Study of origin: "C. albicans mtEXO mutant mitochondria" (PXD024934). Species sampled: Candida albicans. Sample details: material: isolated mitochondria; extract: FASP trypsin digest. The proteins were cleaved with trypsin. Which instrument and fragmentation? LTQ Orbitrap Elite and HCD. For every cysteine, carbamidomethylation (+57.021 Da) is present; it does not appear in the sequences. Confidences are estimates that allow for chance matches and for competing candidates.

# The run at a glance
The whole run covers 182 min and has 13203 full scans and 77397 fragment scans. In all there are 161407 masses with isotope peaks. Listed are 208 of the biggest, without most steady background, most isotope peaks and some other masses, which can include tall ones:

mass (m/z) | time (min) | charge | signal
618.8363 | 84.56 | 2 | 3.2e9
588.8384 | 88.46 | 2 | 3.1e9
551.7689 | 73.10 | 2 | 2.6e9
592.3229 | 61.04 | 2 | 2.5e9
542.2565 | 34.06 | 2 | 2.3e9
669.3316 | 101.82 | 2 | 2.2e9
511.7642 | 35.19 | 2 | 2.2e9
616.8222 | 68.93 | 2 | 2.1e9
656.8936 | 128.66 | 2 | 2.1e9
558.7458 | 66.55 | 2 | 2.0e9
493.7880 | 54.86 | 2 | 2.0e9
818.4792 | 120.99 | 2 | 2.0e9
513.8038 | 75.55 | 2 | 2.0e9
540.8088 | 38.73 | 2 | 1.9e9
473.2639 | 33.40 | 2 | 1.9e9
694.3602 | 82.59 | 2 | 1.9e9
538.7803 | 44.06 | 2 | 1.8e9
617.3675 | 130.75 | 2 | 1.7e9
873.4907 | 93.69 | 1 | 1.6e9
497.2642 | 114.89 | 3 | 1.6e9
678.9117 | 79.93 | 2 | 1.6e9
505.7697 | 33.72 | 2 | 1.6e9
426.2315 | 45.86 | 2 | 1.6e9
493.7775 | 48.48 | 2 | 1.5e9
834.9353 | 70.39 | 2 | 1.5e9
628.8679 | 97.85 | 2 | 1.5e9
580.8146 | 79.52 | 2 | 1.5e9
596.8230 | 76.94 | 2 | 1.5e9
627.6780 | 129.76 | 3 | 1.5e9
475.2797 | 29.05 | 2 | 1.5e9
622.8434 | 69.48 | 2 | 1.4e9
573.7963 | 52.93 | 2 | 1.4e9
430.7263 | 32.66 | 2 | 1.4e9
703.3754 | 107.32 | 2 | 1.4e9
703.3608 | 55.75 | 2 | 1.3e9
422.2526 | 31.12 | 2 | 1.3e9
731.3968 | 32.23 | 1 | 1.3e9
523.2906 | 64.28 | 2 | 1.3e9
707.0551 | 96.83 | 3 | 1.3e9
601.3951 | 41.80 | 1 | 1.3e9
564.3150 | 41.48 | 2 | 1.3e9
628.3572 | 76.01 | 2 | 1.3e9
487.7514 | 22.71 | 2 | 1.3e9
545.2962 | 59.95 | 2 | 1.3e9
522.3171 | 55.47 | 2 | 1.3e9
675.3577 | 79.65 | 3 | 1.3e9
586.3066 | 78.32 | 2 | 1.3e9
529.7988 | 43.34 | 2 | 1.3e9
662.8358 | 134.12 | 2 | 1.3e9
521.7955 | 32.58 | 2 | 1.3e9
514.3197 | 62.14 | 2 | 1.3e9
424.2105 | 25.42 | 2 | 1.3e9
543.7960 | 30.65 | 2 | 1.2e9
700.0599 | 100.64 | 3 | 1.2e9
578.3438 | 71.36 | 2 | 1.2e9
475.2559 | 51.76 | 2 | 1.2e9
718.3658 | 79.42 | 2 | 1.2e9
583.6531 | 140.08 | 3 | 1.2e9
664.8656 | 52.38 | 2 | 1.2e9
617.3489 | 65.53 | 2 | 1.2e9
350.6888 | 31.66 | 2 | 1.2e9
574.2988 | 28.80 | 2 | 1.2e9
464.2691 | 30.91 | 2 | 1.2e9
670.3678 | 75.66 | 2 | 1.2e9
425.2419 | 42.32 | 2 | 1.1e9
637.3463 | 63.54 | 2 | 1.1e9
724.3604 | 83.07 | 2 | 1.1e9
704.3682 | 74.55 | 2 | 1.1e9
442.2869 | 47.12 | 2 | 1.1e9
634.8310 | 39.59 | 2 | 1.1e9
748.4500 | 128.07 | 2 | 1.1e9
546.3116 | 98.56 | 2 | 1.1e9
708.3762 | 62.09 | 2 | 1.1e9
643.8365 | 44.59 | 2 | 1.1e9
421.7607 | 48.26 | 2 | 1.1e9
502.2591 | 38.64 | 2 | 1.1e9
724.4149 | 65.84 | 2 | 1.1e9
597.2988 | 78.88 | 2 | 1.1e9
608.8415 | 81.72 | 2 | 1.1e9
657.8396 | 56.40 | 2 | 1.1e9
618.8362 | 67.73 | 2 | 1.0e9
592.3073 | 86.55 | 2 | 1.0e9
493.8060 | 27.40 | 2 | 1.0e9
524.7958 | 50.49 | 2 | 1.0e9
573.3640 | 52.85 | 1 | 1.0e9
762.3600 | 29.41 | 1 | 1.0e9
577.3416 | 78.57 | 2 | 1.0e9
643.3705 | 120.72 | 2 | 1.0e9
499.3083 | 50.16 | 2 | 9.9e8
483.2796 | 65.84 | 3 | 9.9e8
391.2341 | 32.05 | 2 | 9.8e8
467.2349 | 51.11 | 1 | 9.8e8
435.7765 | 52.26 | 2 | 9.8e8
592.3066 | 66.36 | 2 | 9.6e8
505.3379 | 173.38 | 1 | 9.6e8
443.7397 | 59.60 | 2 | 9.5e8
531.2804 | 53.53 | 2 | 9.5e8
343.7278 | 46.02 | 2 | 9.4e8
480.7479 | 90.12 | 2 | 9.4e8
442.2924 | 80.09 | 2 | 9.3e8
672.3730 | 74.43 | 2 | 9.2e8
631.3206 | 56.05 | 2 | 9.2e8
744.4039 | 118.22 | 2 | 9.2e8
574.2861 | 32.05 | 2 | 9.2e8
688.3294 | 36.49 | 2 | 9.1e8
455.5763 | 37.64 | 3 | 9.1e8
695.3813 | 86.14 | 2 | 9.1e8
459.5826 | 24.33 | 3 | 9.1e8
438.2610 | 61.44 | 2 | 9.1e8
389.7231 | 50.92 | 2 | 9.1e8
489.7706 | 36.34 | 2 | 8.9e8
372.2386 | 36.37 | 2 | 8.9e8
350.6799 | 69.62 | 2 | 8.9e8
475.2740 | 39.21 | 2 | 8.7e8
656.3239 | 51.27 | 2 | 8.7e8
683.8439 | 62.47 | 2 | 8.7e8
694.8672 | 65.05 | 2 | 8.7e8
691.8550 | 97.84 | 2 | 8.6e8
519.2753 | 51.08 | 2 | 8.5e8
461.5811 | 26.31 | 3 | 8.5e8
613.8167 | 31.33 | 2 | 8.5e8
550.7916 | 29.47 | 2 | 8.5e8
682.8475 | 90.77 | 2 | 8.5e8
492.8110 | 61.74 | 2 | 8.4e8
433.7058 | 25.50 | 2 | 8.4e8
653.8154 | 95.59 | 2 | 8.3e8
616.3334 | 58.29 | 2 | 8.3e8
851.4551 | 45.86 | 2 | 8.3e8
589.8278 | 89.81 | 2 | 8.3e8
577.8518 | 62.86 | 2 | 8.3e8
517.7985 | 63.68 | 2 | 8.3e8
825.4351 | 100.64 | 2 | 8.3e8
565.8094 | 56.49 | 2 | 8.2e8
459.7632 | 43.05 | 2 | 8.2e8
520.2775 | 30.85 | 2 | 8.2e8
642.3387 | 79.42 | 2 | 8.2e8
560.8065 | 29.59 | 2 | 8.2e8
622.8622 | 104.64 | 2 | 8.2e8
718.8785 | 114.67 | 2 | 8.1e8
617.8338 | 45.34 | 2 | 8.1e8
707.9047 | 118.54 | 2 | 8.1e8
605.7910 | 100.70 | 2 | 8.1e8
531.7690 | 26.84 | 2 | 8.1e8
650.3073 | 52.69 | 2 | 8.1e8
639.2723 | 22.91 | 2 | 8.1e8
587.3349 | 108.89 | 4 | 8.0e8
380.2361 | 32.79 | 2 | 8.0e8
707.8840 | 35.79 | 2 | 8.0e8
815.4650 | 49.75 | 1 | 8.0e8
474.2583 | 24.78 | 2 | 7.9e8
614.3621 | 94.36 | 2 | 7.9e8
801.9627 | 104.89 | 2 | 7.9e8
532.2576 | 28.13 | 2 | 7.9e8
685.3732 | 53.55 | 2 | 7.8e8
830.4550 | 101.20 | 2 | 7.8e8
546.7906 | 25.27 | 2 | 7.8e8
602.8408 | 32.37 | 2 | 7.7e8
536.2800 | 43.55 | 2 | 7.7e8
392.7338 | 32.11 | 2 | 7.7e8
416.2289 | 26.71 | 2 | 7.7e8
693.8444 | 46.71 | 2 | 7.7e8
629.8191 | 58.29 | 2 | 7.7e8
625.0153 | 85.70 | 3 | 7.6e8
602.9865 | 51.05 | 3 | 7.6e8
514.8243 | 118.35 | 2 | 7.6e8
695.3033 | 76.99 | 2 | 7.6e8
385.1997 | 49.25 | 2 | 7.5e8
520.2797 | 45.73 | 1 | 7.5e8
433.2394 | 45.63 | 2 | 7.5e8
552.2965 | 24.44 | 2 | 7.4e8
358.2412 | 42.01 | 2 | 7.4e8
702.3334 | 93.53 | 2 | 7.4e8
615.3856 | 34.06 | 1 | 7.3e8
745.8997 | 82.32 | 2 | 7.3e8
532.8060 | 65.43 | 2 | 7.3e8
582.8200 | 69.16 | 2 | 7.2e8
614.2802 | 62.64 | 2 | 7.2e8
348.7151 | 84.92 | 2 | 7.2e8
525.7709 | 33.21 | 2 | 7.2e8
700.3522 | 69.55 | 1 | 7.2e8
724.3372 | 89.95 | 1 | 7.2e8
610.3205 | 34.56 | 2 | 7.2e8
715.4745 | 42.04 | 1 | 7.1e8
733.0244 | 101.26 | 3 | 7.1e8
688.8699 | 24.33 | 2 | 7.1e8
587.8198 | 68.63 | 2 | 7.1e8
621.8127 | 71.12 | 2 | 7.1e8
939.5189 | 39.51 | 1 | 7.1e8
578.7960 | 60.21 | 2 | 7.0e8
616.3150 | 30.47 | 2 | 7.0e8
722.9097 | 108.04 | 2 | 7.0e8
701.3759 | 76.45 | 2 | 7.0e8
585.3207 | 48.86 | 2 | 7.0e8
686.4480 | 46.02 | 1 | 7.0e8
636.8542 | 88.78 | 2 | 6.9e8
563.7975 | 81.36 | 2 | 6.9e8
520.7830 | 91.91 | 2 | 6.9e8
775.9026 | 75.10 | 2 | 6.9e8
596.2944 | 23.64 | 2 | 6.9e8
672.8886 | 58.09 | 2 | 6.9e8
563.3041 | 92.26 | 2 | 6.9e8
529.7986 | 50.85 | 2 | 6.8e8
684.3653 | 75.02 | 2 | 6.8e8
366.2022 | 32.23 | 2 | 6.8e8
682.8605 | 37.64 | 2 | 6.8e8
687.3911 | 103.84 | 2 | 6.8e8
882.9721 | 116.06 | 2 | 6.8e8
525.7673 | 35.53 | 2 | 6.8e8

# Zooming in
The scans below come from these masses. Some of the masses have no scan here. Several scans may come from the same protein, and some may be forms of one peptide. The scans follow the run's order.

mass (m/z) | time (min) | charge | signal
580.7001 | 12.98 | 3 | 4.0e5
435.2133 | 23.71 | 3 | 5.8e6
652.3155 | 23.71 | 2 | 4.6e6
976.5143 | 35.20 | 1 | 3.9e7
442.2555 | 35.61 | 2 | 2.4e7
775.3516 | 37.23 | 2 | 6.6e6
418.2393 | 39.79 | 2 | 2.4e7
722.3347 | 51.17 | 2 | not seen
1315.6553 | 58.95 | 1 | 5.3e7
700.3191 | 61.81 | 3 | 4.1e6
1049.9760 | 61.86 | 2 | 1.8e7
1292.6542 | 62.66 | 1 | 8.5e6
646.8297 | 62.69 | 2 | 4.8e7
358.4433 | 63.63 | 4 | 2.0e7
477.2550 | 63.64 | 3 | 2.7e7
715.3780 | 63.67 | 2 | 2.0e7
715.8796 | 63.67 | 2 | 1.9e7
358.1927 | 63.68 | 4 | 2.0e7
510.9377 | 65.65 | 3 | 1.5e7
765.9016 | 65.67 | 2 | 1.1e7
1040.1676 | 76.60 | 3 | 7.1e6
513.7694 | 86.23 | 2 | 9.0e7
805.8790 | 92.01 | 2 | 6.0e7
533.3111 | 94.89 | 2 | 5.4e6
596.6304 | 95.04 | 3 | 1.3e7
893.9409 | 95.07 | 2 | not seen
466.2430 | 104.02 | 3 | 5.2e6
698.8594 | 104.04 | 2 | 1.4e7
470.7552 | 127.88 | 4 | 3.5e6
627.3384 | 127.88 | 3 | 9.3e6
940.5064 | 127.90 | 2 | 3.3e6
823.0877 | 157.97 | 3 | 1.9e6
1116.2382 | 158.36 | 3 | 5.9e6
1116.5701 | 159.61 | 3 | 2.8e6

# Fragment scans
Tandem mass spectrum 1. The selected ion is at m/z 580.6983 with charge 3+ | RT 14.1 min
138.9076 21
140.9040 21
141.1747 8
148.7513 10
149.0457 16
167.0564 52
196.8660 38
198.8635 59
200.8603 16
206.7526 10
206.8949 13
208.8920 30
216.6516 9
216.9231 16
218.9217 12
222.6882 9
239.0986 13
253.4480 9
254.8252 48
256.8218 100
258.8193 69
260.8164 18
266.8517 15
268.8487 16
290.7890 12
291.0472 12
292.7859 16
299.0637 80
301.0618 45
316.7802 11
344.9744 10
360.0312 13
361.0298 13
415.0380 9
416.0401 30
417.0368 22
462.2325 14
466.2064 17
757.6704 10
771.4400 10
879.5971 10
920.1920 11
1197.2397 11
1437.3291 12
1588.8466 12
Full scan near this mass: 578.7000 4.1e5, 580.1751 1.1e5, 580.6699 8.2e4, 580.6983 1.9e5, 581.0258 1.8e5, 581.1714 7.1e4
Shortlist: not identified

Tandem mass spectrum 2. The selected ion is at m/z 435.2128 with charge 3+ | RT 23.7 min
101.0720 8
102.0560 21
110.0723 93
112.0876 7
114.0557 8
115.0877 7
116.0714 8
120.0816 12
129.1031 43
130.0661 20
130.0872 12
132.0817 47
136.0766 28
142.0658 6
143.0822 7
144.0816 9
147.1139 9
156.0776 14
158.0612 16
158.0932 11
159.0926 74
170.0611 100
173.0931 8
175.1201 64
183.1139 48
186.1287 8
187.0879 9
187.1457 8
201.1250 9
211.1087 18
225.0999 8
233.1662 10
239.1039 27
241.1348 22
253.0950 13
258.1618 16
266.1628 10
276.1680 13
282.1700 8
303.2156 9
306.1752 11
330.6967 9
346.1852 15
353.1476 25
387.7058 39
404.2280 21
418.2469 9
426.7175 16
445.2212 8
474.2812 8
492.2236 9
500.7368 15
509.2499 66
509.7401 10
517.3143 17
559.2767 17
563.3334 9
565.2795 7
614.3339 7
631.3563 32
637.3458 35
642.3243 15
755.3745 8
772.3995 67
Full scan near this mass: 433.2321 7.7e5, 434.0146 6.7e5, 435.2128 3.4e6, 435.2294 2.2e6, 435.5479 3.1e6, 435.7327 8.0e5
Shortlist: {"WVEDHKGNRY": "99%"}
Fragment assignments:
110.0723: H immonium
159.0926: W immonium
509.2499: y4
387.7058: y6++
637.3458: y5
136.0766: Y immonium
102.0560: E immonium
559.2767: y9++
258.1618: a2
500.7368: y8-H2O++
509.7401: y8++
492.2236: y4-NH3
445.2212: y7++
112.0876: R-NH3 immonium

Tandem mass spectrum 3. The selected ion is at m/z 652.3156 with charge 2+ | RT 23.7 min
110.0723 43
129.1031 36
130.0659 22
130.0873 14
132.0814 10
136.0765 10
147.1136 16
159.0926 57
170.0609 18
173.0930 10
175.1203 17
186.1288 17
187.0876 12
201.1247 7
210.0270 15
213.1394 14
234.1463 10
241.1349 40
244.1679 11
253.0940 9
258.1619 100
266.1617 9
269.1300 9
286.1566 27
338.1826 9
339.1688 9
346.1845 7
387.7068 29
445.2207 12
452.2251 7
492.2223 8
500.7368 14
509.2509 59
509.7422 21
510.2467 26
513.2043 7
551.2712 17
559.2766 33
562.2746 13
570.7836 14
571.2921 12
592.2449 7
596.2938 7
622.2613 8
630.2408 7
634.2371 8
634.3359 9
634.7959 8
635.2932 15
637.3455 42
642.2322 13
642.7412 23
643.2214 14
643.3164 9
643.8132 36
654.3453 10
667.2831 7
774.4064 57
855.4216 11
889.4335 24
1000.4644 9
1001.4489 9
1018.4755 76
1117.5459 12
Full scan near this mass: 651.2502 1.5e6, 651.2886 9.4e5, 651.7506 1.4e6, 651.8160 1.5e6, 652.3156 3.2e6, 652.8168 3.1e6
Same neutral mass as scan 2, at another charge and at about the same time. Recurring here: that scan's y4, y5, y6++, y7++, y8++ and y9++.
Shortlist: {"WVEDHKGNRY": "99%"}
Fragment assignments:
258.1619: a2
1018.4755: y8
509.2509: y4
774.4064: y6
159.0926: W immonium
110.0723: H immonium
637.3455: y5
559.2766: y9++
387.7068: y6++
286.1566: b2
510.2467: y8++ isotope
889.4335: y7
509.7422: y8++
500.7368: y8-H2O++
1117.5459: y9
445.2207: y7++
136.0765: Y immonium
338.1826: y2
253.0940: internal DH
643.3164: precursor-H2O++
1000.4644: y8-H2O
1001.4489: y8-NH3
266.1617: internal HK
492.2223: y4-NH3
452.2251: y3
667.2831: b5

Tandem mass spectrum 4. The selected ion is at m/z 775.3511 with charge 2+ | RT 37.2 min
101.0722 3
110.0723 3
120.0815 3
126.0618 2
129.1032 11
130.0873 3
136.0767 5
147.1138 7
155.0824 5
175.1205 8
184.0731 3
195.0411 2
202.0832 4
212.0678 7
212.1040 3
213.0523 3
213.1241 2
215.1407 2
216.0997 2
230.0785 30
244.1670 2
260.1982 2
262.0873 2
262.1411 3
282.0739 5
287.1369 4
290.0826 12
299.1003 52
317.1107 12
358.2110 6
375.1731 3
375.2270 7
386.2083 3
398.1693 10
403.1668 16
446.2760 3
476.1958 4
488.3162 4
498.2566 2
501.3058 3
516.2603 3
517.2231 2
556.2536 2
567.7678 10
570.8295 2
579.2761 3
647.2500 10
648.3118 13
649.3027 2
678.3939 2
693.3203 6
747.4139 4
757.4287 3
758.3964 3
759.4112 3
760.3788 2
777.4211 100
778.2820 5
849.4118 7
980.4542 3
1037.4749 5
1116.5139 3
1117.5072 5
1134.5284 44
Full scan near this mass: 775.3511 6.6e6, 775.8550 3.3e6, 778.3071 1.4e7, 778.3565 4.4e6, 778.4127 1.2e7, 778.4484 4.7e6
Shortlist: {"NDSVPGMGVNNSSGSK": "99%"}
Fragment assignments:
299.1003: b3-H2O
1134.5284: y12
230.0785: b2
317.1107: b3
129.1032: y1-H2O
398.1693: b4-H2O
567.7678: y12++
849.4118: y9
147.1138: y1
212.0678: b2-H2O
693.3203: y7
1037.4749: y11
1117.5072: y12-NH3
155.0824: internal PG
202.0832: a2
130.0873: y1-NH3
980.4542: y10
213.0523: b2-NH3
1116.5139: y12-H2O
579.2761: y6

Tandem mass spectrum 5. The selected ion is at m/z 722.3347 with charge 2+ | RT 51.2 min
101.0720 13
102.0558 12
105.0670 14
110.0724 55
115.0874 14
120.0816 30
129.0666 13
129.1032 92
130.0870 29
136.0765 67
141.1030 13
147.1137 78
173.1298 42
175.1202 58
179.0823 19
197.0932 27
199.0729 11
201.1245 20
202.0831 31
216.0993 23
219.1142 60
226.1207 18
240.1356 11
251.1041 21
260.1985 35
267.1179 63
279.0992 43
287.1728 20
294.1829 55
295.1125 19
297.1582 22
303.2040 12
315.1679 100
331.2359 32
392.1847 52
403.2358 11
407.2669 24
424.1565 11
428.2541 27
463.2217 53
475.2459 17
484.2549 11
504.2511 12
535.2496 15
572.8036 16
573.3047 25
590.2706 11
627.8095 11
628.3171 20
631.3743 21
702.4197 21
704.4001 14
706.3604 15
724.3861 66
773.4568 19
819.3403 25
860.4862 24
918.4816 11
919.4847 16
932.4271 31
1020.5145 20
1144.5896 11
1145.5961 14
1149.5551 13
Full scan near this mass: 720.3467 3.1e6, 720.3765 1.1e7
Shortlist: {"YMECSAATQVGVK": "99%"}
Fragment assignments:
129.1032: y1-H2O
147.1137: y1
136.0765: Y immonium
267.1179: a2
130.0870: y1-NH3
860.4862: y9
702.4197: y7
631.3743: y6
1020.5145: y10
295.1125: b2
773.4568: y8
101.0720: Q immonium
1149.5551: y11
303.2040: y3
102.0558: E immonium
424.1565: b3

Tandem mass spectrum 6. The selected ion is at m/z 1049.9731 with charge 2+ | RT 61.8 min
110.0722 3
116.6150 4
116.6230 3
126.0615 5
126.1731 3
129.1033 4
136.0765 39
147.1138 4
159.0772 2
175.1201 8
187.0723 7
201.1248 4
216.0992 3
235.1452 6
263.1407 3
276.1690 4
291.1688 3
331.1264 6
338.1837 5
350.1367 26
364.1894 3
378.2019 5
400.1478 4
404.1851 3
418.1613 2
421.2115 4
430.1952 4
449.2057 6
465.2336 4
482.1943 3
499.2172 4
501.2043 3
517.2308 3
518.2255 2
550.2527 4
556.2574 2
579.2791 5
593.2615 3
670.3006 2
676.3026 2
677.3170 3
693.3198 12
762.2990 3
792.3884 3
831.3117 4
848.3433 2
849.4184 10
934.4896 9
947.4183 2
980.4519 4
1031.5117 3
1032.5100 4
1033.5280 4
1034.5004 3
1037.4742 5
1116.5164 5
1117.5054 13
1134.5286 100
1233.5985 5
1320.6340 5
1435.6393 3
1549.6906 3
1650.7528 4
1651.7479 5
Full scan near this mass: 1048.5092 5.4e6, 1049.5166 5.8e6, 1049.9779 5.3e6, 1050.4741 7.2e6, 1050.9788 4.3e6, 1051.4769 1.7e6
Relative to scan 4, the neutral mass is about 549.24 Da heavier. Recurring here: scan 4's y1, y6, y7, y9, y10, y11 and y12.
Shortlist: {"GEYVTNDSVPGMGVNNSSGSK": "99%"}
Fragment assignments:
1134.5286: y12
136.0765: Y immonium
350.1367: b3
1117.5054: y12-NH3
693.3198: y7
849.4184: y9
187.0723: b2
331.1264: internal TND
449.2057: b4
235.1452: internal YV-CO
1037.4742: y11
579.2791: y6
1116.5164: y12-H2O
378.2019: y4
1233.5985: y13
1651.7479: y17 isotope
1320.6340: y14
465.2336: y5
129.1033: y1-H2O
421.2115: a4
550.2527: b5
201.1248: internal VT
147.1138: y1
980.4519: y10
1650.7528: y17
430.1952: internal VTND
762.2990: b7-NH3
263.1407: internal YV
291.1688: y3
1549.6906: y16
792.3884: y8
364.1894: internal YVT
216.0992: internal TN
848.3433: b8-H2O
947.4183: b9-H2O
159.0772: a2
556.2574: internal PGMGVN
418.1613: internal TNDS

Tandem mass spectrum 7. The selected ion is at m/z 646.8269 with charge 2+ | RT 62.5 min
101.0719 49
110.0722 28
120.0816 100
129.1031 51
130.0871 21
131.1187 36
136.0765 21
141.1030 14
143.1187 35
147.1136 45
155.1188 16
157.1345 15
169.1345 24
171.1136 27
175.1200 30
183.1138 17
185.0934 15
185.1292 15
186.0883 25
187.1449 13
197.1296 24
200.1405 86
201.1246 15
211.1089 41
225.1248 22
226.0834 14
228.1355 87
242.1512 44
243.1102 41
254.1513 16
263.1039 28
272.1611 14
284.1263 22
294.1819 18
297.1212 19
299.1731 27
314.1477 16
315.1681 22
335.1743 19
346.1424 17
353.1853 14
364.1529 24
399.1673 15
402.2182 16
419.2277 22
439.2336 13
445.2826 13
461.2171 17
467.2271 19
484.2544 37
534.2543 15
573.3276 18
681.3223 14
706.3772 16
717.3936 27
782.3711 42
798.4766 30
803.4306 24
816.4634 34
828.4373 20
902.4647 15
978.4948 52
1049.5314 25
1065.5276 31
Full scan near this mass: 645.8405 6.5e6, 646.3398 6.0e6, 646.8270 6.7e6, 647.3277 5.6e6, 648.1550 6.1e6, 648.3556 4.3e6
Shortlist: {"NLSPVTFDQGSK": "90%"}
Fragment assignments:
120.0816: F immonium
228.1355: b2
200.1405: a2
978.4948: y9
129.1031: y1-H2O
101.0719: Q immonium
147.1136: y1
782.3711: y7
211.1089: b2-NH3
1065.5276: y10
364.1529: internal TFD
419.2277: y4
315.1681: b3
130.0871: y1-NH3
346.1424: internal TFD-H2O
534.2543: y5
681.3223: y6

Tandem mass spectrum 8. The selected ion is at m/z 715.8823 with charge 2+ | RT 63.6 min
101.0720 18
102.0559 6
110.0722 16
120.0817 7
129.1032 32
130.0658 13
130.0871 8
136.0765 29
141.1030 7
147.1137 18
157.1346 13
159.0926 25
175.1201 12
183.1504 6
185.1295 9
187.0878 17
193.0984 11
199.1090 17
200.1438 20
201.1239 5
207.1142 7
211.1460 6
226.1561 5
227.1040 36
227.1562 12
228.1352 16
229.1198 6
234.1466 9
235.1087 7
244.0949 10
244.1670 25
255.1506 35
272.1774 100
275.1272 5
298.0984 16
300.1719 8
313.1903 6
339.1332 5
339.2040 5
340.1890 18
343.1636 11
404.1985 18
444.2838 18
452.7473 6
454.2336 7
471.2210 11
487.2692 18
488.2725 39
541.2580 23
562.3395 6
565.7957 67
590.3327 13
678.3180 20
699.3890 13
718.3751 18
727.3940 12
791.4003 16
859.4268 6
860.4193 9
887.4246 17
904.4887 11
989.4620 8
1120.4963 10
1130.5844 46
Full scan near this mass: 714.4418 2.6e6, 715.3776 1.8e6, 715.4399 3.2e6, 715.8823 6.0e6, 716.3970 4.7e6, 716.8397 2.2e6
Shortlist: {"WIPEILHHCPK at M+1": "99%"}
Fragment assignments:
272.1774: a2
565.7957: y9++
1130.5844: y9
129.1032: y1-H2O
159.0926: W immonium
244.1670: y2
541.2580: y4
678.3180: y5
340.1890: internal IPE
404.1985: y3
147.1137: y1
791.4003: y6
110.0722: H immonium
590.3327: internal PEILH
727.3940: internal PEILHH
904.4887: y7
130.0871: y1-NH3
300.1719: b2
102.0559: E immonium
452.7473: y7++
226.1561: y2-H2O

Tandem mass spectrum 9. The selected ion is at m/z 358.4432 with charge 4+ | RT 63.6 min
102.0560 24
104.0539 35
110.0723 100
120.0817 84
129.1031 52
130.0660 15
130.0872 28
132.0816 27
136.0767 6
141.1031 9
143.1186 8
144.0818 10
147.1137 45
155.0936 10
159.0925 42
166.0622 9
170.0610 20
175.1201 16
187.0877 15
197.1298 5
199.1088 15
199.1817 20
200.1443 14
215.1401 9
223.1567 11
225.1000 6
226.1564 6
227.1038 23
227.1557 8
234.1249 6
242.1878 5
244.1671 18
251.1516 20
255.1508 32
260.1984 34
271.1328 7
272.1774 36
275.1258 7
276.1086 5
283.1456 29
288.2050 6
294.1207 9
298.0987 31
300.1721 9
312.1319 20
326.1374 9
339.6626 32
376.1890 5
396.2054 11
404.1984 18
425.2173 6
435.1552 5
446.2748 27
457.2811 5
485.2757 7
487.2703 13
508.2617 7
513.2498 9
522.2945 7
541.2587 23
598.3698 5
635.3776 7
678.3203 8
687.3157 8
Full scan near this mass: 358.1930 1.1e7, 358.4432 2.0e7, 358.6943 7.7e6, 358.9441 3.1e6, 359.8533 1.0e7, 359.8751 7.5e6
Shortlist: {"WIPEILHHCPK at M+1": "99%"}
Fragment assignments:
110.0723: H immonium
129.1031: y1-H2O
147.1137: y1
159.0925: W immonium
272.1774: a2
339.6626: y5++
130.0872: y1-NH3
102.0560: E immonium
541.2587: y4
244.1671: y2
404.1984: y3
396.2054: y6++
300.1721: b2
678.3203: y5
508.2617: b4-H2O
271.1328: y4++
226.1564: y2-H2O
435.1552: internal HHC

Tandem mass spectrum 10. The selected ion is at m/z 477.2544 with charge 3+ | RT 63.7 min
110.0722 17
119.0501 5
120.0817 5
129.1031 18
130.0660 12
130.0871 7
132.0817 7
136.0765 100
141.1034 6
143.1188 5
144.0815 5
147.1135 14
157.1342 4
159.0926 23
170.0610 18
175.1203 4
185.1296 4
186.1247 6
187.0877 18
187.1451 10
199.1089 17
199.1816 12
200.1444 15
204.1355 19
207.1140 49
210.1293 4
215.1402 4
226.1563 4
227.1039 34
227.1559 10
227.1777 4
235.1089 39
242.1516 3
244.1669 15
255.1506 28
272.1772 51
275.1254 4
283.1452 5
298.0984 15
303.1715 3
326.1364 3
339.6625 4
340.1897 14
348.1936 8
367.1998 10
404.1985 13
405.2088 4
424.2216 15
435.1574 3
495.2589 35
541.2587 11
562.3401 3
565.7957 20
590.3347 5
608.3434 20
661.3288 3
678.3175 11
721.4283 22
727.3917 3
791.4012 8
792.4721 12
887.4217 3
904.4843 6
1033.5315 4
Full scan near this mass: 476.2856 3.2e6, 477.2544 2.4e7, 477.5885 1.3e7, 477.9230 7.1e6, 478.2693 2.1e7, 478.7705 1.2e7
Shortlist: {"WIPEILHHCPK": "99%"}
Fragment assignments:
272.1772: a2
159.0926: W immonium
565.7957: y9++
129.1031: y1-H2O
110.0722: H immonium
244.1669: y2
147.1135: y1
340.1897: internal IPE
404.1985: y3
541.2587: y4
678.3175: y5
791.4012: y6
130.0871: y1-NH3
904.4843: y7
590.3347: internal PEILH
226.1563: y2-H2O
339.6625: y5++
1033.5315: y8
727.3917: internal PEILHH
435.1574: internal HHC

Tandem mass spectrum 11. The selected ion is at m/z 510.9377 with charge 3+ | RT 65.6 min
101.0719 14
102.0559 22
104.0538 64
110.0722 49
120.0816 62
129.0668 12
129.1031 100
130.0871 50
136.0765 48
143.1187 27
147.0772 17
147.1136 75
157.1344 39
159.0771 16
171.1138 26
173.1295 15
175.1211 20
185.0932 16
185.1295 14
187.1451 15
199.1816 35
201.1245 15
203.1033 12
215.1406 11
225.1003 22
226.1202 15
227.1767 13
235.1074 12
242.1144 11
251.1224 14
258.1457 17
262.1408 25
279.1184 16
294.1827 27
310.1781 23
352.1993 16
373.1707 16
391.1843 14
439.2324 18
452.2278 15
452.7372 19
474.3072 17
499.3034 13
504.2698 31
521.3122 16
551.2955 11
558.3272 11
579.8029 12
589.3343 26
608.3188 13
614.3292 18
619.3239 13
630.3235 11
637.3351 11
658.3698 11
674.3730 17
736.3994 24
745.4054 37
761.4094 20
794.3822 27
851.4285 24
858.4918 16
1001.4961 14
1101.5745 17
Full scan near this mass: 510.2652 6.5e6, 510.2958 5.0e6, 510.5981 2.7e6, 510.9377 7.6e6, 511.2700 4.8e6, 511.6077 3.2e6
Shortlist: {"LGTTGNEISHNLFK": "99%"}
Fragment assignments:
129.1031: y1-H2O
147.1136: y1
120.0816: F immonium
130.0871: y1-NH3
110.0722: H immonium
745.4054: y6
143.1187: a2
294.1827: y2
171.1138: b2
102.0559: E immonium
1101.5745: y9
858.4918: y7
521.3122: y4
452.2278: internal ISHN
619.3239: b12++
579.8029: y10++
551.2955: y9++
630.3235: y11++
658.3698: y5

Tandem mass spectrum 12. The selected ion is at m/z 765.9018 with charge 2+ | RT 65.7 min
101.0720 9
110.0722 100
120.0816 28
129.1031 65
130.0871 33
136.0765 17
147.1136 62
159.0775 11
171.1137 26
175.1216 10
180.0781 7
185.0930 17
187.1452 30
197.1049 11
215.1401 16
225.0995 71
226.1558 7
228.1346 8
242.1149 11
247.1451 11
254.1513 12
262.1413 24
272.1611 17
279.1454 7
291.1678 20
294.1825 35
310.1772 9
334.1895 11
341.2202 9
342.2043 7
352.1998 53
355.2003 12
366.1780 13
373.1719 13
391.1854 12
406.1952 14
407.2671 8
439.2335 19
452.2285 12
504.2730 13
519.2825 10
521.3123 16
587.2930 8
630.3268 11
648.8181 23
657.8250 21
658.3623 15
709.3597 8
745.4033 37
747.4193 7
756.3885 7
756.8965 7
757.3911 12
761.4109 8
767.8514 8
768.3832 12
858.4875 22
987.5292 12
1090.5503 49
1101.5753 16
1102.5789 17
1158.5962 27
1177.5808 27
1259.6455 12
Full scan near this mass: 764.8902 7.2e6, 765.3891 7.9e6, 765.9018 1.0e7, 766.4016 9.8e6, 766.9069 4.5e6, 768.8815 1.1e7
Same neutral mass as scan 11, at another charge and at about the same time. Recurring here: scan 11's b2, y1, y2, y4, y6, y7, y9 and y11++.
Shortlist: {"LGTTGNEISHNLFK": "99%"}
Fragment assignments:
110.0722: H immonium
225.0995: internal SH
129.1031: y1-H2O
147.1136: y1
745.4033: y6
294.1825: y2
130.0871: y1-NH3
120.0816: F immonium
1158.5962: y10
171.1137: b2
858.4875: y7
1102.5789: y9 isotope
272.1611: b3
521.3123: y4
1101.5753: y9
1259.6455: y11
987.5292: y8
254.1513: b3-H2O
452.2285: internal ISHN
757.3911: precursor-NH3++
355.2003: b4-H2O
159.0775: internal GT
630.3268: y11++
197.1049: internal SH-CO
407.2671: y3
709.3597: y13++
228.1346: internal NL
756.8965: precursor-H2O++

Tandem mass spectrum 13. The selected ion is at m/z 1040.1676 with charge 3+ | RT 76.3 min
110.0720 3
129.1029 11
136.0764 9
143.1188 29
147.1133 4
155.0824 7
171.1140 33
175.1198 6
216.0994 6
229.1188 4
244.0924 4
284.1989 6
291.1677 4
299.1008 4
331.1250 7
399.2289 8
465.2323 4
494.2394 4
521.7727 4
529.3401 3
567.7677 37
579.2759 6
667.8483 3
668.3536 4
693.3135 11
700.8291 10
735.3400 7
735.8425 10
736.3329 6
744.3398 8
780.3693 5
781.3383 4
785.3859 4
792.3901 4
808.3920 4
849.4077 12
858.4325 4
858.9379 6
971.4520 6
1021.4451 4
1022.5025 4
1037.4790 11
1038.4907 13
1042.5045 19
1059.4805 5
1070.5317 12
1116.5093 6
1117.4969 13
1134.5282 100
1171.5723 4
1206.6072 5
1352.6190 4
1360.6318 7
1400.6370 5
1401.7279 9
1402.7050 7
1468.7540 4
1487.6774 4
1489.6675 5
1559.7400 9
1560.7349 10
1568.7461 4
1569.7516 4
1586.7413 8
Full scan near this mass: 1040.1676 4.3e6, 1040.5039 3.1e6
Compared with scan 6, this peptide measures about 1019.55 Da heavier. The peaks in common include that scan's y3, y5, y6, y7, y8, y9, y11 and y12. Shifted by that mass: that scan's b2 to 1206.6072 (b12 here), b4 to 1468.7540 (b14 here).
Shortlist: {"AVLDPPNANKGEYVTNDSVPGMGVNNSSGSK": "99%"}
Fragment assignments:
1134.5282: y12
567.7677: y12++
171.1140: b2
143.1188: a2
1117.4969: y12-NH3
1038.4907: y11 isotope
849.4077: y9
693.3135: y7
129.1029: y1-H2O
1037.4790: y11
1559.7400: precursor++
136.0764: Y immonium
399.2289: b4
155.0824: internal PG
1360.6318: y27++
331.1250: internal TND
284.1989: b3
1116.5093: y12-H2O
216.0994: internal TN
579.2759: y6
1206.6072: b12
465.2323: y5
291.1677: y3
792.3901: y8
1468.7540: b14
229.1188: internal LD
147.1133: y1
494.2394: internal PPNAN

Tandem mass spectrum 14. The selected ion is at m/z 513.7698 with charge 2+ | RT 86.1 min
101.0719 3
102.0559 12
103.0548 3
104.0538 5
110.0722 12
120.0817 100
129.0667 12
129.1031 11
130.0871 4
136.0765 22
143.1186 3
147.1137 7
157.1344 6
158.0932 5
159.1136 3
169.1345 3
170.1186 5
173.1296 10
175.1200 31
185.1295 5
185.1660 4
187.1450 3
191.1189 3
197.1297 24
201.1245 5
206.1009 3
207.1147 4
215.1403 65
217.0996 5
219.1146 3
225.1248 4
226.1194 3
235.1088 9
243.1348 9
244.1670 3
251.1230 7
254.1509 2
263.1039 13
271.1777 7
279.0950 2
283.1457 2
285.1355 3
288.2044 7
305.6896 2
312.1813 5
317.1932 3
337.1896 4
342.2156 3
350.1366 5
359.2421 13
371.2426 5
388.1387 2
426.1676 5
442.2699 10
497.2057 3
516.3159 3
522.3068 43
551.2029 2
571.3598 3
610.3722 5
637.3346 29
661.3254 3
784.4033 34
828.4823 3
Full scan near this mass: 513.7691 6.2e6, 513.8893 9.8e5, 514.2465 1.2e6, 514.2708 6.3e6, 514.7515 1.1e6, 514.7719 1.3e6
Shortlist: {"EIFDYAIR": "99%"}
Fragment assignments:
120.0817: F immonium
215.1403: a2
522.3068: y4
784.4033: y6
175.1200: y1
637.3346: y5
136.0765: Y immonium
359.2421: y3
263.1039: internal FD
102.0559: a1
243.1348: b2
235.1088: internal YA
271.1777: y2-NH3
288.2044: y2
157.1344: internal AI-CO
185.1295: internal AI
158.0932: y1-NH3
350.1366: internal DYA
426.1676: internal FDY
225.1248: b2-H2O
207.1147: internal YA-CO
497.2057: internal FDYA
342.2156: y3-NH3

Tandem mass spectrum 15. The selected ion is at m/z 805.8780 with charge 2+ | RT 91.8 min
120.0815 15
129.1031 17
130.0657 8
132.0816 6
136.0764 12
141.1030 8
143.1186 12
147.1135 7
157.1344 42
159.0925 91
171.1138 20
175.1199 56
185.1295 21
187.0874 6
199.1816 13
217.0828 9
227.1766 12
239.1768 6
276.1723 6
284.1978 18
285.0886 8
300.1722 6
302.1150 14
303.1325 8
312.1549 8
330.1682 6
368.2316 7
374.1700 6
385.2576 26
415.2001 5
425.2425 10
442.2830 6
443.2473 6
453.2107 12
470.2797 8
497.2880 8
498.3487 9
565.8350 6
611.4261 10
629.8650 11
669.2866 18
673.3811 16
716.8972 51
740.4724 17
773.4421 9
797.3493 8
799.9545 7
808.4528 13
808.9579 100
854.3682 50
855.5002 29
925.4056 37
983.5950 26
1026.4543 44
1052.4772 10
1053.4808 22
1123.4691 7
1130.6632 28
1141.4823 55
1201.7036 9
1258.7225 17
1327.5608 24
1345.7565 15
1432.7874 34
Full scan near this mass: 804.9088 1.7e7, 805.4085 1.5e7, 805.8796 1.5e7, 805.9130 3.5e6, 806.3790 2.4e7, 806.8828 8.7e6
Shortlist: {"LGLWDTAGQSEYDR": "99%"}
Fragment assignments:
159.0925: W immonium
175.1199: y1
1141.4823: y10
854.3682: y7
1026.4543: y9
925.4056: y8
1327.5608: y11
171.1138: b2
284.1978: b3
669.2866: y5
143.1186: a2
453.2107: y3
136.0764: Y immonium
797.3493: y6
470.2797: b4
1123.4691: y10-H2O
442.2830: a4
415.2001: internal LWD

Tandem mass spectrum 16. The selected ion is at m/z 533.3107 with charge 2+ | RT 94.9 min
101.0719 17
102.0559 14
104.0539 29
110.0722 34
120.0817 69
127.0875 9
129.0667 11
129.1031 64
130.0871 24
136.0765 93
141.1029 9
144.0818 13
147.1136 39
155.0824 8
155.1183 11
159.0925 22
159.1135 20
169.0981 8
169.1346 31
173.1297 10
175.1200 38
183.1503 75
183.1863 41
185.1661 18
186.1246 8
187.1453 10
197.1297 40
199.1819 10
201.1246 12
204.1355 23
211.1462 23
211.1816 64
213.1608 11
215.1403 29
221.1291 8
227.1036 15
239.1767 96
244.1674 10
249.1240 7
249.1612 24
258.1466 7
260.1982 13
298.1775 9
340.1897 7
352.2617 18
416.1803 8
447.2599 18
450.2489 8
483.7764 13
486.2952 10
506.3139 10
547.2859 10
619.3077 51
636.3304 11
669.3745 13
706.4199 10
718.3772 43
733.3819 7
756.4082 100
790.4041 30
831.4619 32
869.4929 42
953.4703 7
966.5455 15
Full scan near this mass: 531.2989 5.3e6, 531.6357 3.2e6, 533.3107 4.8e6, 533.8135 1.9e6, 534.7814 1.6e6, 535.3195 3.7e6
Shortlist: {"VPISYFAIR": "99%"}
Fragment assignments:
756.4082: y6
136.0765: Y immonium
120.0817: F immonium
869.4929: y7
197.1297: b2
175.1200: y1
169.1346: a2
966.5455: y8
483.7764: y8++
669.3745: y5
506.3139: y4
298.1775: internal PIS

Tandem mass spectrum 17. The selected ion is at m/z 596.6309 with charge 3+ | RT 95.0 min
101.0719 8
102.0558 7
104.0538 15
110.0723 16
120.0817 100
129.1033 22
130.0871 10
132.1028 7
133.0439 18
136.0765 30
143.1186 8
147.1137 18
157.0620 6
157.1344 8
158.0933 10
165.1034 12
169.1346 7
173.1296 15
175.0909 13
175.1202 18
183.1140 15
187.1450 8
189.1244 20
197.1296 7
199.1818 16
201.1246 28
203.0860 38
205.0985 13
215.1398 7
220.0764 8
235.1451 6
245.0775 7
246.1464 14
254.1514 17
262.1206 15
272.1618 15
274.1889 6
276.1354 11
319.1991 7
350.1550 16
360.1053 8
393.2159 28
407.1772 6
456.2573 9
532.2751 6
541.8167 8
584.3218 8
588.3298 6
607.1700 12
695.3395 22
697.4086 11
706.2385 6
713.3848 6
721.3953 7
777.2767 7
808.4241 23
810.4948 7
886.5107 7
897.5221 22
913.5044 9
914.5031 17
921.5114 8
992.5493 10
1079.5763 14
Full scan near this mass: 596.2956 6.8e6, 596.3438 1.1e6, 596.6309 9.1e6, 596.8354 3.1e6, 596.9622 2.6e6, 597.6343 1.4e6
Shortlist: {"CSDEDVAISLIQHTAK at M+1": "99%"}
Fragment assignments:
201.1246: y2-NH3
897.5221: y8
129.1033: y1-H2O
133.0439: a1
147.1137: y1
254.1514: internal AIS-H2O
110.0723: H immonium
272.1618: internal AIS
607.1700: b5
697.4086: y6
130.0871: y1-NH3
456.2573: y4
101.0719: Q immonium
220.0764: a2
360.1053: internal DED
584.3218: y5
102.0558: E immonium
810.4948: y7
319.1991: y3
777.2767: b7
706.2385: b6

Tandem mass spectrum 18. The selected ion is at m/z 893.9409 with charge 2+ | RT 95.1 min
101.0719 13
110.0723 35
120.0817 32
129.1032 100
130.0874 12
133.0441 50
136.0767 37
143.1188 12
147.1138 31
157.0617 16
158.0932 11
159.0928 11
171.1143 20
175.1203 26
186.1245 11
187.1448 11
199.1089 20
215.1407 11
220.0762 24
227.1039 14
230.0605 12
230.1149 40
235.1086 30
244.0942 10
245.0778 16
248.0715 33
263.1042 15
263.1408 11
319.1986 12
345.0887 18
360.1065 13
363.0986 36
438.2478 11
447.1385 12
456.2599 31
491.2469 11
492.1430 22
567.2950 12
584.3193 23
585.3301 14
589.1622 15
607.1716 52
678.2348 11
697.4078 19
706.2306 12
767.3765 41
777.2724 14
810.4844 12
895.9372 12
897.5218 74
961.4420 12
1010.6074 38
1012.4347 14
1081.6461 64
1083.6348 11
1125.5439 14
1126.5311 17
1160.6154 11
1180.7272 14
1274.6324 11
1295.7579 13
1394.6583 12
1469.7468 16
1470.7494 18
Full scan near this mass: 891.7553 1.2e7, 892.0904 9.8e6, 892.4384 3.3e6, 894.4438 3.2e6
Shortlist: {"CSDEDVAISLIQHTAK": "99%"}
Fragment assignments:
129.1032: y1-H2O
897.5218: y8
1081.6461: y10
607.1716: b5
133.0441: a1
1010.6074: y9
363.0986: b3
110.0723: H immonium
248.0715: b2
456.2599: y4
147.1138: y1
220.0762: a2
584.3193: y5
492.1430: b4
171.1143: internal VA
697.4078: y6
345.0887: b3-H2O
245.0778: internal DE
589.1622: b5-H2O
777.2724: b7
101.0719: Q immonium
360.1065: internal DED
130.0874: y1-NH3
143.1188: internal VA-CO
230.0605: b2-H2O
319.1986: y3
810.4844: y7
567.2950: y5-NH3
447.1385: internal SDED
438.2478: y4-H2O

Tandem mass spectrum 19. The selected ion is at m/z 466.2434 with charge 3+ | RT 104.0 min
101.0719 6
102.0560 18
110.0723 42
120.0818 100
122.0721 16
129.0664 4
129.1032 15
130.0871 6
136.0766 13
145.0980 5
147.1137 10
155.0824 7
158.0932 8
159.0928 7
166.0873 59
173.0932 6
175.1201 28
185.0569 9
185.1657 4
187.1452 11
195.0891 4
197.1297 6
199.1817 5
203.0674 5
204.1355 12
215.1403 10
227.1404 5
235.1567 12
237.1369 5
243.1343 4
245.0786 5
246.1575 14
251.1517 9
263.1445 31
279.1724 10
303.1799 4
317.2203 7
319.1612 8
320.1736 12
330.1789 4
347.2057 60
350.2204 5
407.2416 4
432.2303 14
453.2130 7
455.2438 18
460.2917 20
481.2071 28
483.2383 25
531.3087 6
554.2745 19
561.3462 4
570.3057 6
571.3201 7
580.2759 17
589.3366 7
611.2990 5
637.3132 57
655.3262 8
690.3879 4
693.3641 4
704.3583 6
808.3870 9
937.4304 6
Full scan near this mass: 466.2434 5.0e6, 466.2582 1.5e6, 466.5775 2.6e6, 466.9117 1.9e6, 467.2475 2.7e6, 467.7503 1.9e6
Shortlist: {"DDLHVLDELTAR": "99%"}
Fragment assignments:
347.2057: y3
110.0723: H immonium
175.1201: y1
481.2071: b4
460.2917: y4
102.0560: E immonium
580.2759: b5
246.1575: y2
808.3870: b7
158.0932: y1-NH3
589.3366: y5
453.2130: a4
571.3201: y5-H2O
704.3583: y6
937.4304: b8
350.2204: internal LHV
203.0674: a2
693.3641: b6
330.1789: y3-NH3

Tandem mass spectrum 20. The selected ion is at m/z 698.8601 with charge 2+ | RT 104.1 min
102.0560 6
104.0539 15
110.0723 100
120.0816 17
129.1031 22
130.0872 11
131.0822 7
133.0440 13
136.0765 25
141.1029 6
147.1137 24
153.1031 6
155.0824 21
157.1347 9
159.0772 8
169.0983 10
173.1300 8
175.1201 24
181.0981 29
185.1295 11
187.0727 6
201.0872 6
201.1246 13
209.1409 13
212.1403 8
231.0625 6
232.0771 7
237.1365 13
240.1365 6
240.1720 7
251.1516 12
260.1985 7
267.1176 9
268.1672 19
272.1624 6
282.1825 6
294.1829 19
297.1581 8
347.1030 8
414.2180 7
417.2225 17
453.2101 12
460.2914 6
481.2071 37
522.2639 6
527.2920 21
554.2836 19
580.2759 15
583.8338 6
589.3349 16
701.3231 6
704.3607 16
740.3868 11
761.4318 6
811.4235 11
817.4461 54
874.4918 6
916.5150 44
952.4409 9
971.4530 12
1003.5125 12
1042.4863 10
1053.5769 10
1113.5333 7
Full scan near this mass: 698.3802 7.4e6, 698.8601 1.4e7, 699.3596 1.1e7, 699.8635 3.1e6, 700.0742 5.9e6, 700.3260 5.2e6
The same neutral mass as scan 19, in a different charge state and at about the same time. Shared peaks include scan 19's b4, b5, y1, y4, y5 and y6.
Shortlist: {"DDLHVLDELTAR": "99%"}
Fragment assignments:
110.0723: H immonium
817.4461: y7
916.5150: y8
481.2071: b4
175.1201: y1
527.2920: y9++
589.3349: y5
704.3607: y6
580.2759: b5
453.2101: a4
1053.5769: y9
460.2914: y4
102.0560: E immonium
583.8338: y10++
231.0625: b2

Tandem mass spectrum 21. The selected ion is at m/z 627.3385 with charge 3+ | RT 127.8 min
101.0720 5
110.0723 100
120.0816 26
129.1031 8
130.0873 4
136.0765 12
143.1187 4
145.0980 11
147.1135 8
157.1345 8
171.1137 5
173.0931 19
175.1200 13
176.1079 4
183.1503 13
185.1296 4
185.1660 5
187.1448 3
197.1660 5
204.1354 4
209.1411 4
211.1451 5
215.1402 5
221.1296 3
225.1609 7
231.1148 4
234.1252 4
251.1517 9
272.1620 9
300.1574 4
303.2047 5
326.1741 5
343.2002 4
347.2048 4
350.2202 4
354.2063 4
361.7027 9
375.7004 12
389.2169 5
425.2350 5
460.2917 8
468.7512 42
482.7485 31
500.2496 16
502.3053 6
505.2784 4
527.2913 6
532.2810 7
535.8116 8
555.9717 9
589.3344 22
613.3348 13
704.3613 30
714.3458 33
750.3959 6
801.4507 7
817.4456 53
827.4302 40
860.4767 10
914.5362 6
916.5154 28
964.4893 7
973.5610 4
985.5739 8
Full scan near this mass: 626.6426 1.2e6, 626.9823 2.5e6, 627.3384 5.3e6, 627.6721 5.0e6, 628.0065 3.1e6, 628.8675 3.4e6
Compared with scan 19, this peptide measures about 483.29 Da heavier. Shared peaks include that scan's y1, y3, y4, y5 and y6. Shifted by that mass: that scan's b4 to 964.4893 (b8 here).
Shortlist: {"VDLRDDLHVLDELTAR": "99%"}
Fragment assignments:
110.0723: H immonium
817.4456: y7
827.4302: b7
714.3458: b6
482.7485: b8++
704.3613: y6
916.5154: y8
589.3344: y5
173.0931: internal TA
500.2496: internal DLRD
175.1200: y1
145.0980: internal TA-CO
555.9717: y14+++
251.1517: internal LH
460.2917: y4
964.4893: b8
532.2810: b9++
527.2913: y9++
215.1402: internal LT
350.2202: internal LHV
347.2048: y3
187.1448: internal LT-CO

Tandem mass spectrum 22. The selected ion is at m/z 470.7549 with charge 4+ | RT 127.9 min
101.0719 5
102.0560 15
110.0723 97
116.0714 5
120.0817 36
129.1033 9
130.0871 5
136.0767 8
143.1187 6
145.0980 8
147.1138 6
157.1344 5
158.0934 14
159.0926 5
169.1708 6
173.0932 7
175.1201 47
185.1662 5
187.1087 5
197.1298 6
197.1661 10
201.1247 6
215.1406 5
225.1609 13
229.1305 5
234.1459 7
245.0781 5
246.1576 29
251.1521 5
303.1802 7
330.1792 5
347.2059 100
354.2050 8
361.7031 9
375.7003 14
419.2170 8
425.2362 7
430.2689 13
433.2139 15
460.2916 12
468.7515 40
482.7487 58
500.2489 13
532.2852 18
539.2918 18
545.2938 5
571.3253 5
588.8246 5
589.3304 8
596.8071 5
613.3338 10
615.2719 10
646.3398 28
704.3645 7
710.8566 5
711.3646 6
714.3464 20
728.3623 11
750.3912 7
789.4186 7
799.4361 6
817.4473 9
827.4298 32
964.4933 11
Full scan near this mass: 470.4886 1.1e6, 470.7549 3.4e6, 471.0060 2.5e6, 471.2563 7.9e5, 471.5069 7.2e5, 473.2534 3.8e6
Same neutral mass as scan 21, in a different charge state and at about the same time. The peaks in common include scan 21's b8++, b9++, y1, y3, y4, y5, y6 and y7.
Shortlist: {"VDLRDDLHVLDELTAR": "99%"}
Fragment assignments:
347.2059: y3
110.0723: H immonium
482.7487: b8++
175.1201: y1
827.4298: b7
246.1576: y2
646.3398: b11++
714.3464: b6
532.2852: b9++
102.0560: E immonium
158.0934: y1-NH3
500.2489: internal DLRD
460.2916: y4
964.4933: b8
817.4473: y7
145.0980: internal TA-CO
589.3304: y5
173.0932: internal TA
704.3645: y6
799.4361: y7-H2O
711.3646: b12++ isotope
197.1298: internal LT-H2O
571.3253: y5-H2O
187.1087: a2
251.1521: internal LH
710.8566: b12++
229.1305: y2-NH3
588.8246: b10++
215.1406: internal LT
245.0781: internal DE
330.1792: y3-NH3

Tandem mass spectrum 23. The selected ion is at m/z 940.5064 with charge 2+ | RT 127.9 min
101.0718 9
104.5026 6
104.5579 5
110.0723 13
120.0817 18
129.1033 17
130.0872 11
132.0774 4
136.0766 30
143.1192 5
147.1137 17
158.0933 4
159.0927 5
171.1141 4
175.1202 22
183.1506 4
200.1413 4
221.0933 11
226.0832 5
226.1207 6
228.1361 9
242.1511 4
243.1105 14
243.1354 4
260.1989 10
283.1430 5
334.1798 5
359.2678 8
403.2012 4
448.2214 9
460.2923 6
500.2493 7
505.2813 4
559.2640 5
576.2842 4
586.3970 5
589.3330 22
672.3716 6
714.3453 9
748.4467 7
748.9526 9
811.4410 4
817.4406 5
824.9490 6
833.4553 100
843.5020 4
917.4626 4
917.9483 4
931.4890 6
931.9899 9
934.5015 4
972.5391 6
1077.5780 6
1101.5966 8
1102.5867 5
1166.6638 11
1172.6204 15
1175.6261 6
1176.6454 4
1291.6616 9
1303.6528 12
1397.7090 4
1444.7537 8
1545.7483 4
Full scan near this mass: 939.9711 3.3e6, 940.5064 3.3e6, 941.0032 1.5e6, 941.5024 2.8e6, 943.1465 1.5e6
Same neutral mass as scan 21, in a different charge state and at about the same time. Recurring here: that scan's b6, y1, y4, y5 and y7.
Shortlist: {"VDLRDDLHVLDELTAR": "90%"}
Fragment assignments:
833.4553: y14++
589.3330: y5
175.1202: y1
110.0723: H immonium
1166.6638: y10
1291.6616: b11
931.9899: precursor-NH3++
714.3453: b6
500.2493: internal DLRD
931.4890: precursor-H2O++
824.9490: y14-NH3++
460.2923: y4
817.4406: y7
158.0933: y1-NH3
1176.6454: b10

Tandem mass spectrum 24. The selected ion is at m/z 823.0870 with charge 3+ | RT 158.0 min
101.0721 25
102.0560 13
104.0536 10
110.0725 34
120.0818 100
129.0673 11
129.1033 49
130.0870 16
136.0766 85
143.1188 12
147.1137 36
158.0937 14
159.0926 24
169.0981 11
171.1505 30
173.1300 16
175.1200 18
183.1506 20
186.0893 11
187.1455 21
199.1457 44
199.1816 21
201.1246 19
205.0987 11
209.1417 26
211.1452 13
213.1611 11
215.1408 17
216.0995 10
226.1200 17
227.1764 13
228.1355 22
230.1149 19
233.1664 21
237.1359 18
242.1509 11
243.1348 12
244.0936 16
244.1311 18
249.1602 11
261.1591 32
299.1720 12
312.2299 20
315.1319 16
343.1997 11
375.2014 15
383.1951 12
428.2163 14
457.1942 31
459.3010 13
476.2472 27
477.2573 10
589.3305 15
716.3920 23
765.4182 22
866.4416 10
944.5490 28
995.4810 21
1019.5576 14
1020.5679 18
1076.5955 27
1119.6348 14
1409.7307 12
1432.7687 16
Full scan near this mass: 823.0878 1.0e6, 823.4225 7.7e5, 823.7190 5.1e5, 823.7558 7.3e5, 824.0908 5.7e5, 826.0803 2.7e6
Shortlist: {"VVLFVNCGDGINAIENYLTNNK": "90%"}
Fragment assignments:
120.0818: F immonium
136.0766: Y immonium
129.1033: y1-H2O
199.1457: b2
147.1137: y1
261.1591: y2
171.1505: a2
476.2472: y4
995.4810: y8
312.2299: b3
230.1149: y4-NH3++
244.1311: y2-NH3
130.0870: y1-NH3
375.2014: y3
589.3305: y5
428.2163: internal NAIE
102.0560: E immonium
459.3010: b4
299.1720: internal INA
866.4416: y7

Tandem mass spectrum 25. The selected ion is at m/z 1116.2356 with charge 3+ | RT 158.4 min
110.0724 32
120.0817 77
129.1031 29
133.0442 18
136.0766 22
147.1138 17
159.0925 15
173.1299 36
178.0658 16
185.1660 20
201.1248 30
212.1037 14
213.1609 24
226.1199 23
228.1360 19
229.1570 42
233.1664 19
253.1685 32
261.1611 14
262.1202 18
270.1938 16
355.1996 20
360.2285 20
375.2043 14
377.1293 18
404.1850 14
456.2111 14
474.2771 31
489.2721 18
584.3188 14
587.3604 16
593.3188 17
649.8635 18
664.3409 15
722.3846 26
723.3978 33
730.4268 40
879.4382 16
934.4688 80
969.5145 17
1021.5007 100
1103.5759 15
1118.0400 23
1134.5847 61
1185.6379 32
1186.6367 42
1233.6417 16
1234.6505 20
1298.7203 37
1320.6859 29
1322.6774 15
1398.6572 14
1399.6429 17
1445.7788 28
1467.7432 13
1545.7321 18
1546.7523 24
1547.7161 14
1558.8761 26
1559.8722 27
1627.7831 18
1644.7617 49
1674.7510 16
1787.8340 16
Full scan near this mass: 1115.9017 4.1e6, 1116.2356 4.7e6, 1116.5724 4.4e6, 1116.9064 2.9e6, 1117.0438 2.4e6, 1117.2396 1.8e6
Shortlist: {"LRPLSYPQTEIFLCCFSVISPDSFQNVK at M+1": "99%"}
Fragment assignments:
1021.5007: y9
934.4688: y8
120.0817: F immonium
1134.5847: y10
1186.6367: b10 isotope
229.1570: y2-NH3
730.4268: b6
1298.7203: b11
173.1299: internal LS-CO
723.3978: b12++
253.1685: b2-NH3
1185.6379: b10
201.1248: internal LS
1320.6859: y12
129.1031: y1-H2O
1445.7788: b12
1559.8722: b13 isotope
1558.8761: b13
722.3846: y6
213.1609: internal VI
226.1199: internal PQ
136.0766: Y immonium
1234.6505: y11 isotope
185.1660: internal VI-CO
360.2285: y3
233.1664: internal IF-CO
649.8635: b11++
1627.7831: y14
133.0442: C(cam) immonium
147.1138: y1
593.3188: b10++
1233.6417: y11
1787.8340: y15
270.1938: b2
261.1611: internal IF
456.2111: internal PQTE
584.3188: b10-H2O++
1467.7432: y13

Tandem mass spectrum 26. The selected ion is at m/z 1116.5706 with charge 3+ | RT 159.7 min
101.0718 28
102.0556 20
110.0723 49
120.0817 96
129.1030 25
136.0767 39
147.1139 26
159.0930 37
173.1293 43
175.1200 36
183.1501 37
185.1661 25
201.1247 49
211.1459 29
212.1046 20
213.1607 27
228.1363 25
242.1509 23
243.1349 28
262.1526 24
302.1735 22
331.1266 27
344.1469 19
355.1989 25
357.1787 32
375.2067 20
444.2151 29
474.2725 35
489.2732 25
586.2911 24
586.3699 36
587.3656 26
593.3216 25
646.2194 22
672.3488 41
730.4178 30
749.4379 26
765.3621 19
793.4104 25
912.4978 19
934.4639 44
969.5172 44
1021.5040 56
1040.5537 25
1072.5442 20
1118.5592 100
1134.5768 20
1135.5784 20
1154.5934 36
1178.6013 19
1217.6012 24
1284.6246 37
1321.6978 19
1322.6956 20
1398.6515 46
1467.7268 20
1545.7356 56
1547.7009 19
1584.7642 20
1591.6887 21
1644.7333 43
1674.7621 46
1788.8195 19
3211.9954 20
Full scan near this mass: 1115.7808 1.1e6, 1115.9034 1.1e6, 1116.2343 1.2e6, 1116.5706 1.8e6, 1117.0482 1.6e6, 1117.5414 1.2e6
Shortlist: {"LRPLSYPQTEIFLCCFSVISPDSFQNVK at M+2": "90%"}
Fragment assignments:
120.0817: F immonium
1021.5040: y9
934.4639: y8
136.0767: Y immonium
175.1200: b3-H2O++
1154.5934: b19-NH3++
730.4178: b6
101.0718: Q immonium
147.1139: y1
129.1030: y1-H2O
593.3216: b10++
1467.7268: y13
1135.5784: y10 isotope
102.0556: E immonium
1134.5768: y10

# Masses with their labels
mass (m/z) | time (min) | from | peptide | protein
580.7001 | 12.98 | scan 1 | no label | -
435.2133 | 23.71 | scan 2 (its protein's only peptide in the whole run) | WVEDHKGNRY | Uncharacterized protein (A0A1D8PE82) (rests on one peptide)
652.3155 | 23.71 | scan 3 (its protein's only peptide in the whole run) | WVEDHKGNRY | Uncharacterized protein (A0A1D8PE82) (rests on one peptide)
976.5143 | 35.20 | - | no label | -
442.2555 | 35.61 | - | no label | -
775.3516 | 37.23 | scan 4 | NDSVPGMGVNNSSGSK | RAC1
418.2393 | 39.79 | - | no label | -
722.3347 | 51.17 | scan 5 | YMECSAATQVGVK | RAC1
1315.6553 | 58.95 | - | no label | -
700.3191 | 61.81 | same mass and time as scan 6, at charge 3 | GEYVTNDSVPGMGVNNSSGSK | RAC1
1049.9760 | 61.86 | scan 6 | GEYVTNDSVPGMGVNNSSGSK | RAC1
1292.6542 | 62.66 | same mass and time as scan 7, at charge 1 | NLSPVTFDQGSK | RAC1
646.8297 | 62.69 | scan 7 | NLSPVTFDQGSK | RAC1
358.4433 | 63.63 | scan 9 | WIPEILHHCPK at M+1 | RAC1
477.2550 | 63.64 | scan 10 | WIPEILHHCPK | RAC1
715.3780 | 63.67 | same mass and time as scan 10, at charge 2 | WIPEILHHCPK | RAC1
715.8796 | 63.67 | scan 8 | WIPEILHHCPK at M+1 | RAC1
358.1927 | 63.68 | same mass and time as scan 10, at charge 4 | WIPEILHHCPK | RAC1
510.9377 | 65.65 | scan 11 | LGTTGNEISHNLFK | Threonylcarbamoyl-AMP synthase (A0A1D8PQL4)
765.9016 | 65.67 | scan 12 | LGTTGNEISHNLFK | Threonylcarbamoyl-AMP synthase (A0A1D8PQL4)
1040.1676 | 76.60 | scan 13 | AVLDPPNANKGEYVTNDSVPGMGVNNSSGSK | RAC1
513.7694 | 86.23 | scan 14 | EIFDYAIR | RAC1
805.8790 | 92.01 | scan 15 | LGLWDTAGQSEYDR | RAC1
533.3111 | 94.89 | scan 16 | VPISYFAIR | NDT80
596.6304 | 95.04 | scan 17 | CSDEDVAISLIQHTAK at M+1 | NDT80
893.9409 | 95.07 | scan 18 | CSDEDVAISLIQHTAK | NDT80
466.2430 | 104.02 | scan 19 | DDLHVLDELTAR | RAC1
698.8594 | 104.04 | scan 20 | DDLHVLDELTAR | RAC1
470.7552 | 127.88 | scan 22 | VDLRDDLHVLDELTAR | RAC1
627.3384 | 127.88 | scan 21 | VDLRDDLHVLDELTAR | RAC1
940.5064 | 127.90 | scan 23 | VDLRDDLHVLDELTAR | RAC1
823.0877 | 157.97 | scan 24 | VVLFVNCGDGINAIENYLTNNK | Threonylcarbamoyl-AMP synthase (A0A1D8PQL4)
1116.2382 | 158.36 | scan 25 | LRPLSYPQTEIFLCCFSVISPDSFQNVK at M+1 | RAC1
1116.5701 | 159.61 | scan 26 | LRPLSYPQTEIFLCCFSVISPDSFQNVK at M+2 | RAC1

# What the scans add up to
- Scans 4, 5, 6, 7, 8, 9, 10, 13, 14, 15, 19, 20, 21, 22, 23, 25 and 26: 11 peptides of Rho family GTPase (RAC1, A0A1D8PDV5). These scans cover residues 53-94, 97-107, 118-145 and 155-206 of its 236 residues.
- Scans 11, 12 and 24: 2 peptides of Threonylcarbamoyl-AMP synthase (CAALFM_C700330CA, A0A1D8PQL4). These scans cover residues 275-296 and 324-337 of its 382 residues.
- Scans 16, 17 and 18: 2 peptides of Transcription factor NDT80 (NDT80, Q5ACU9). These scans cover residues 315-323 and 328-343 of its 504 residues.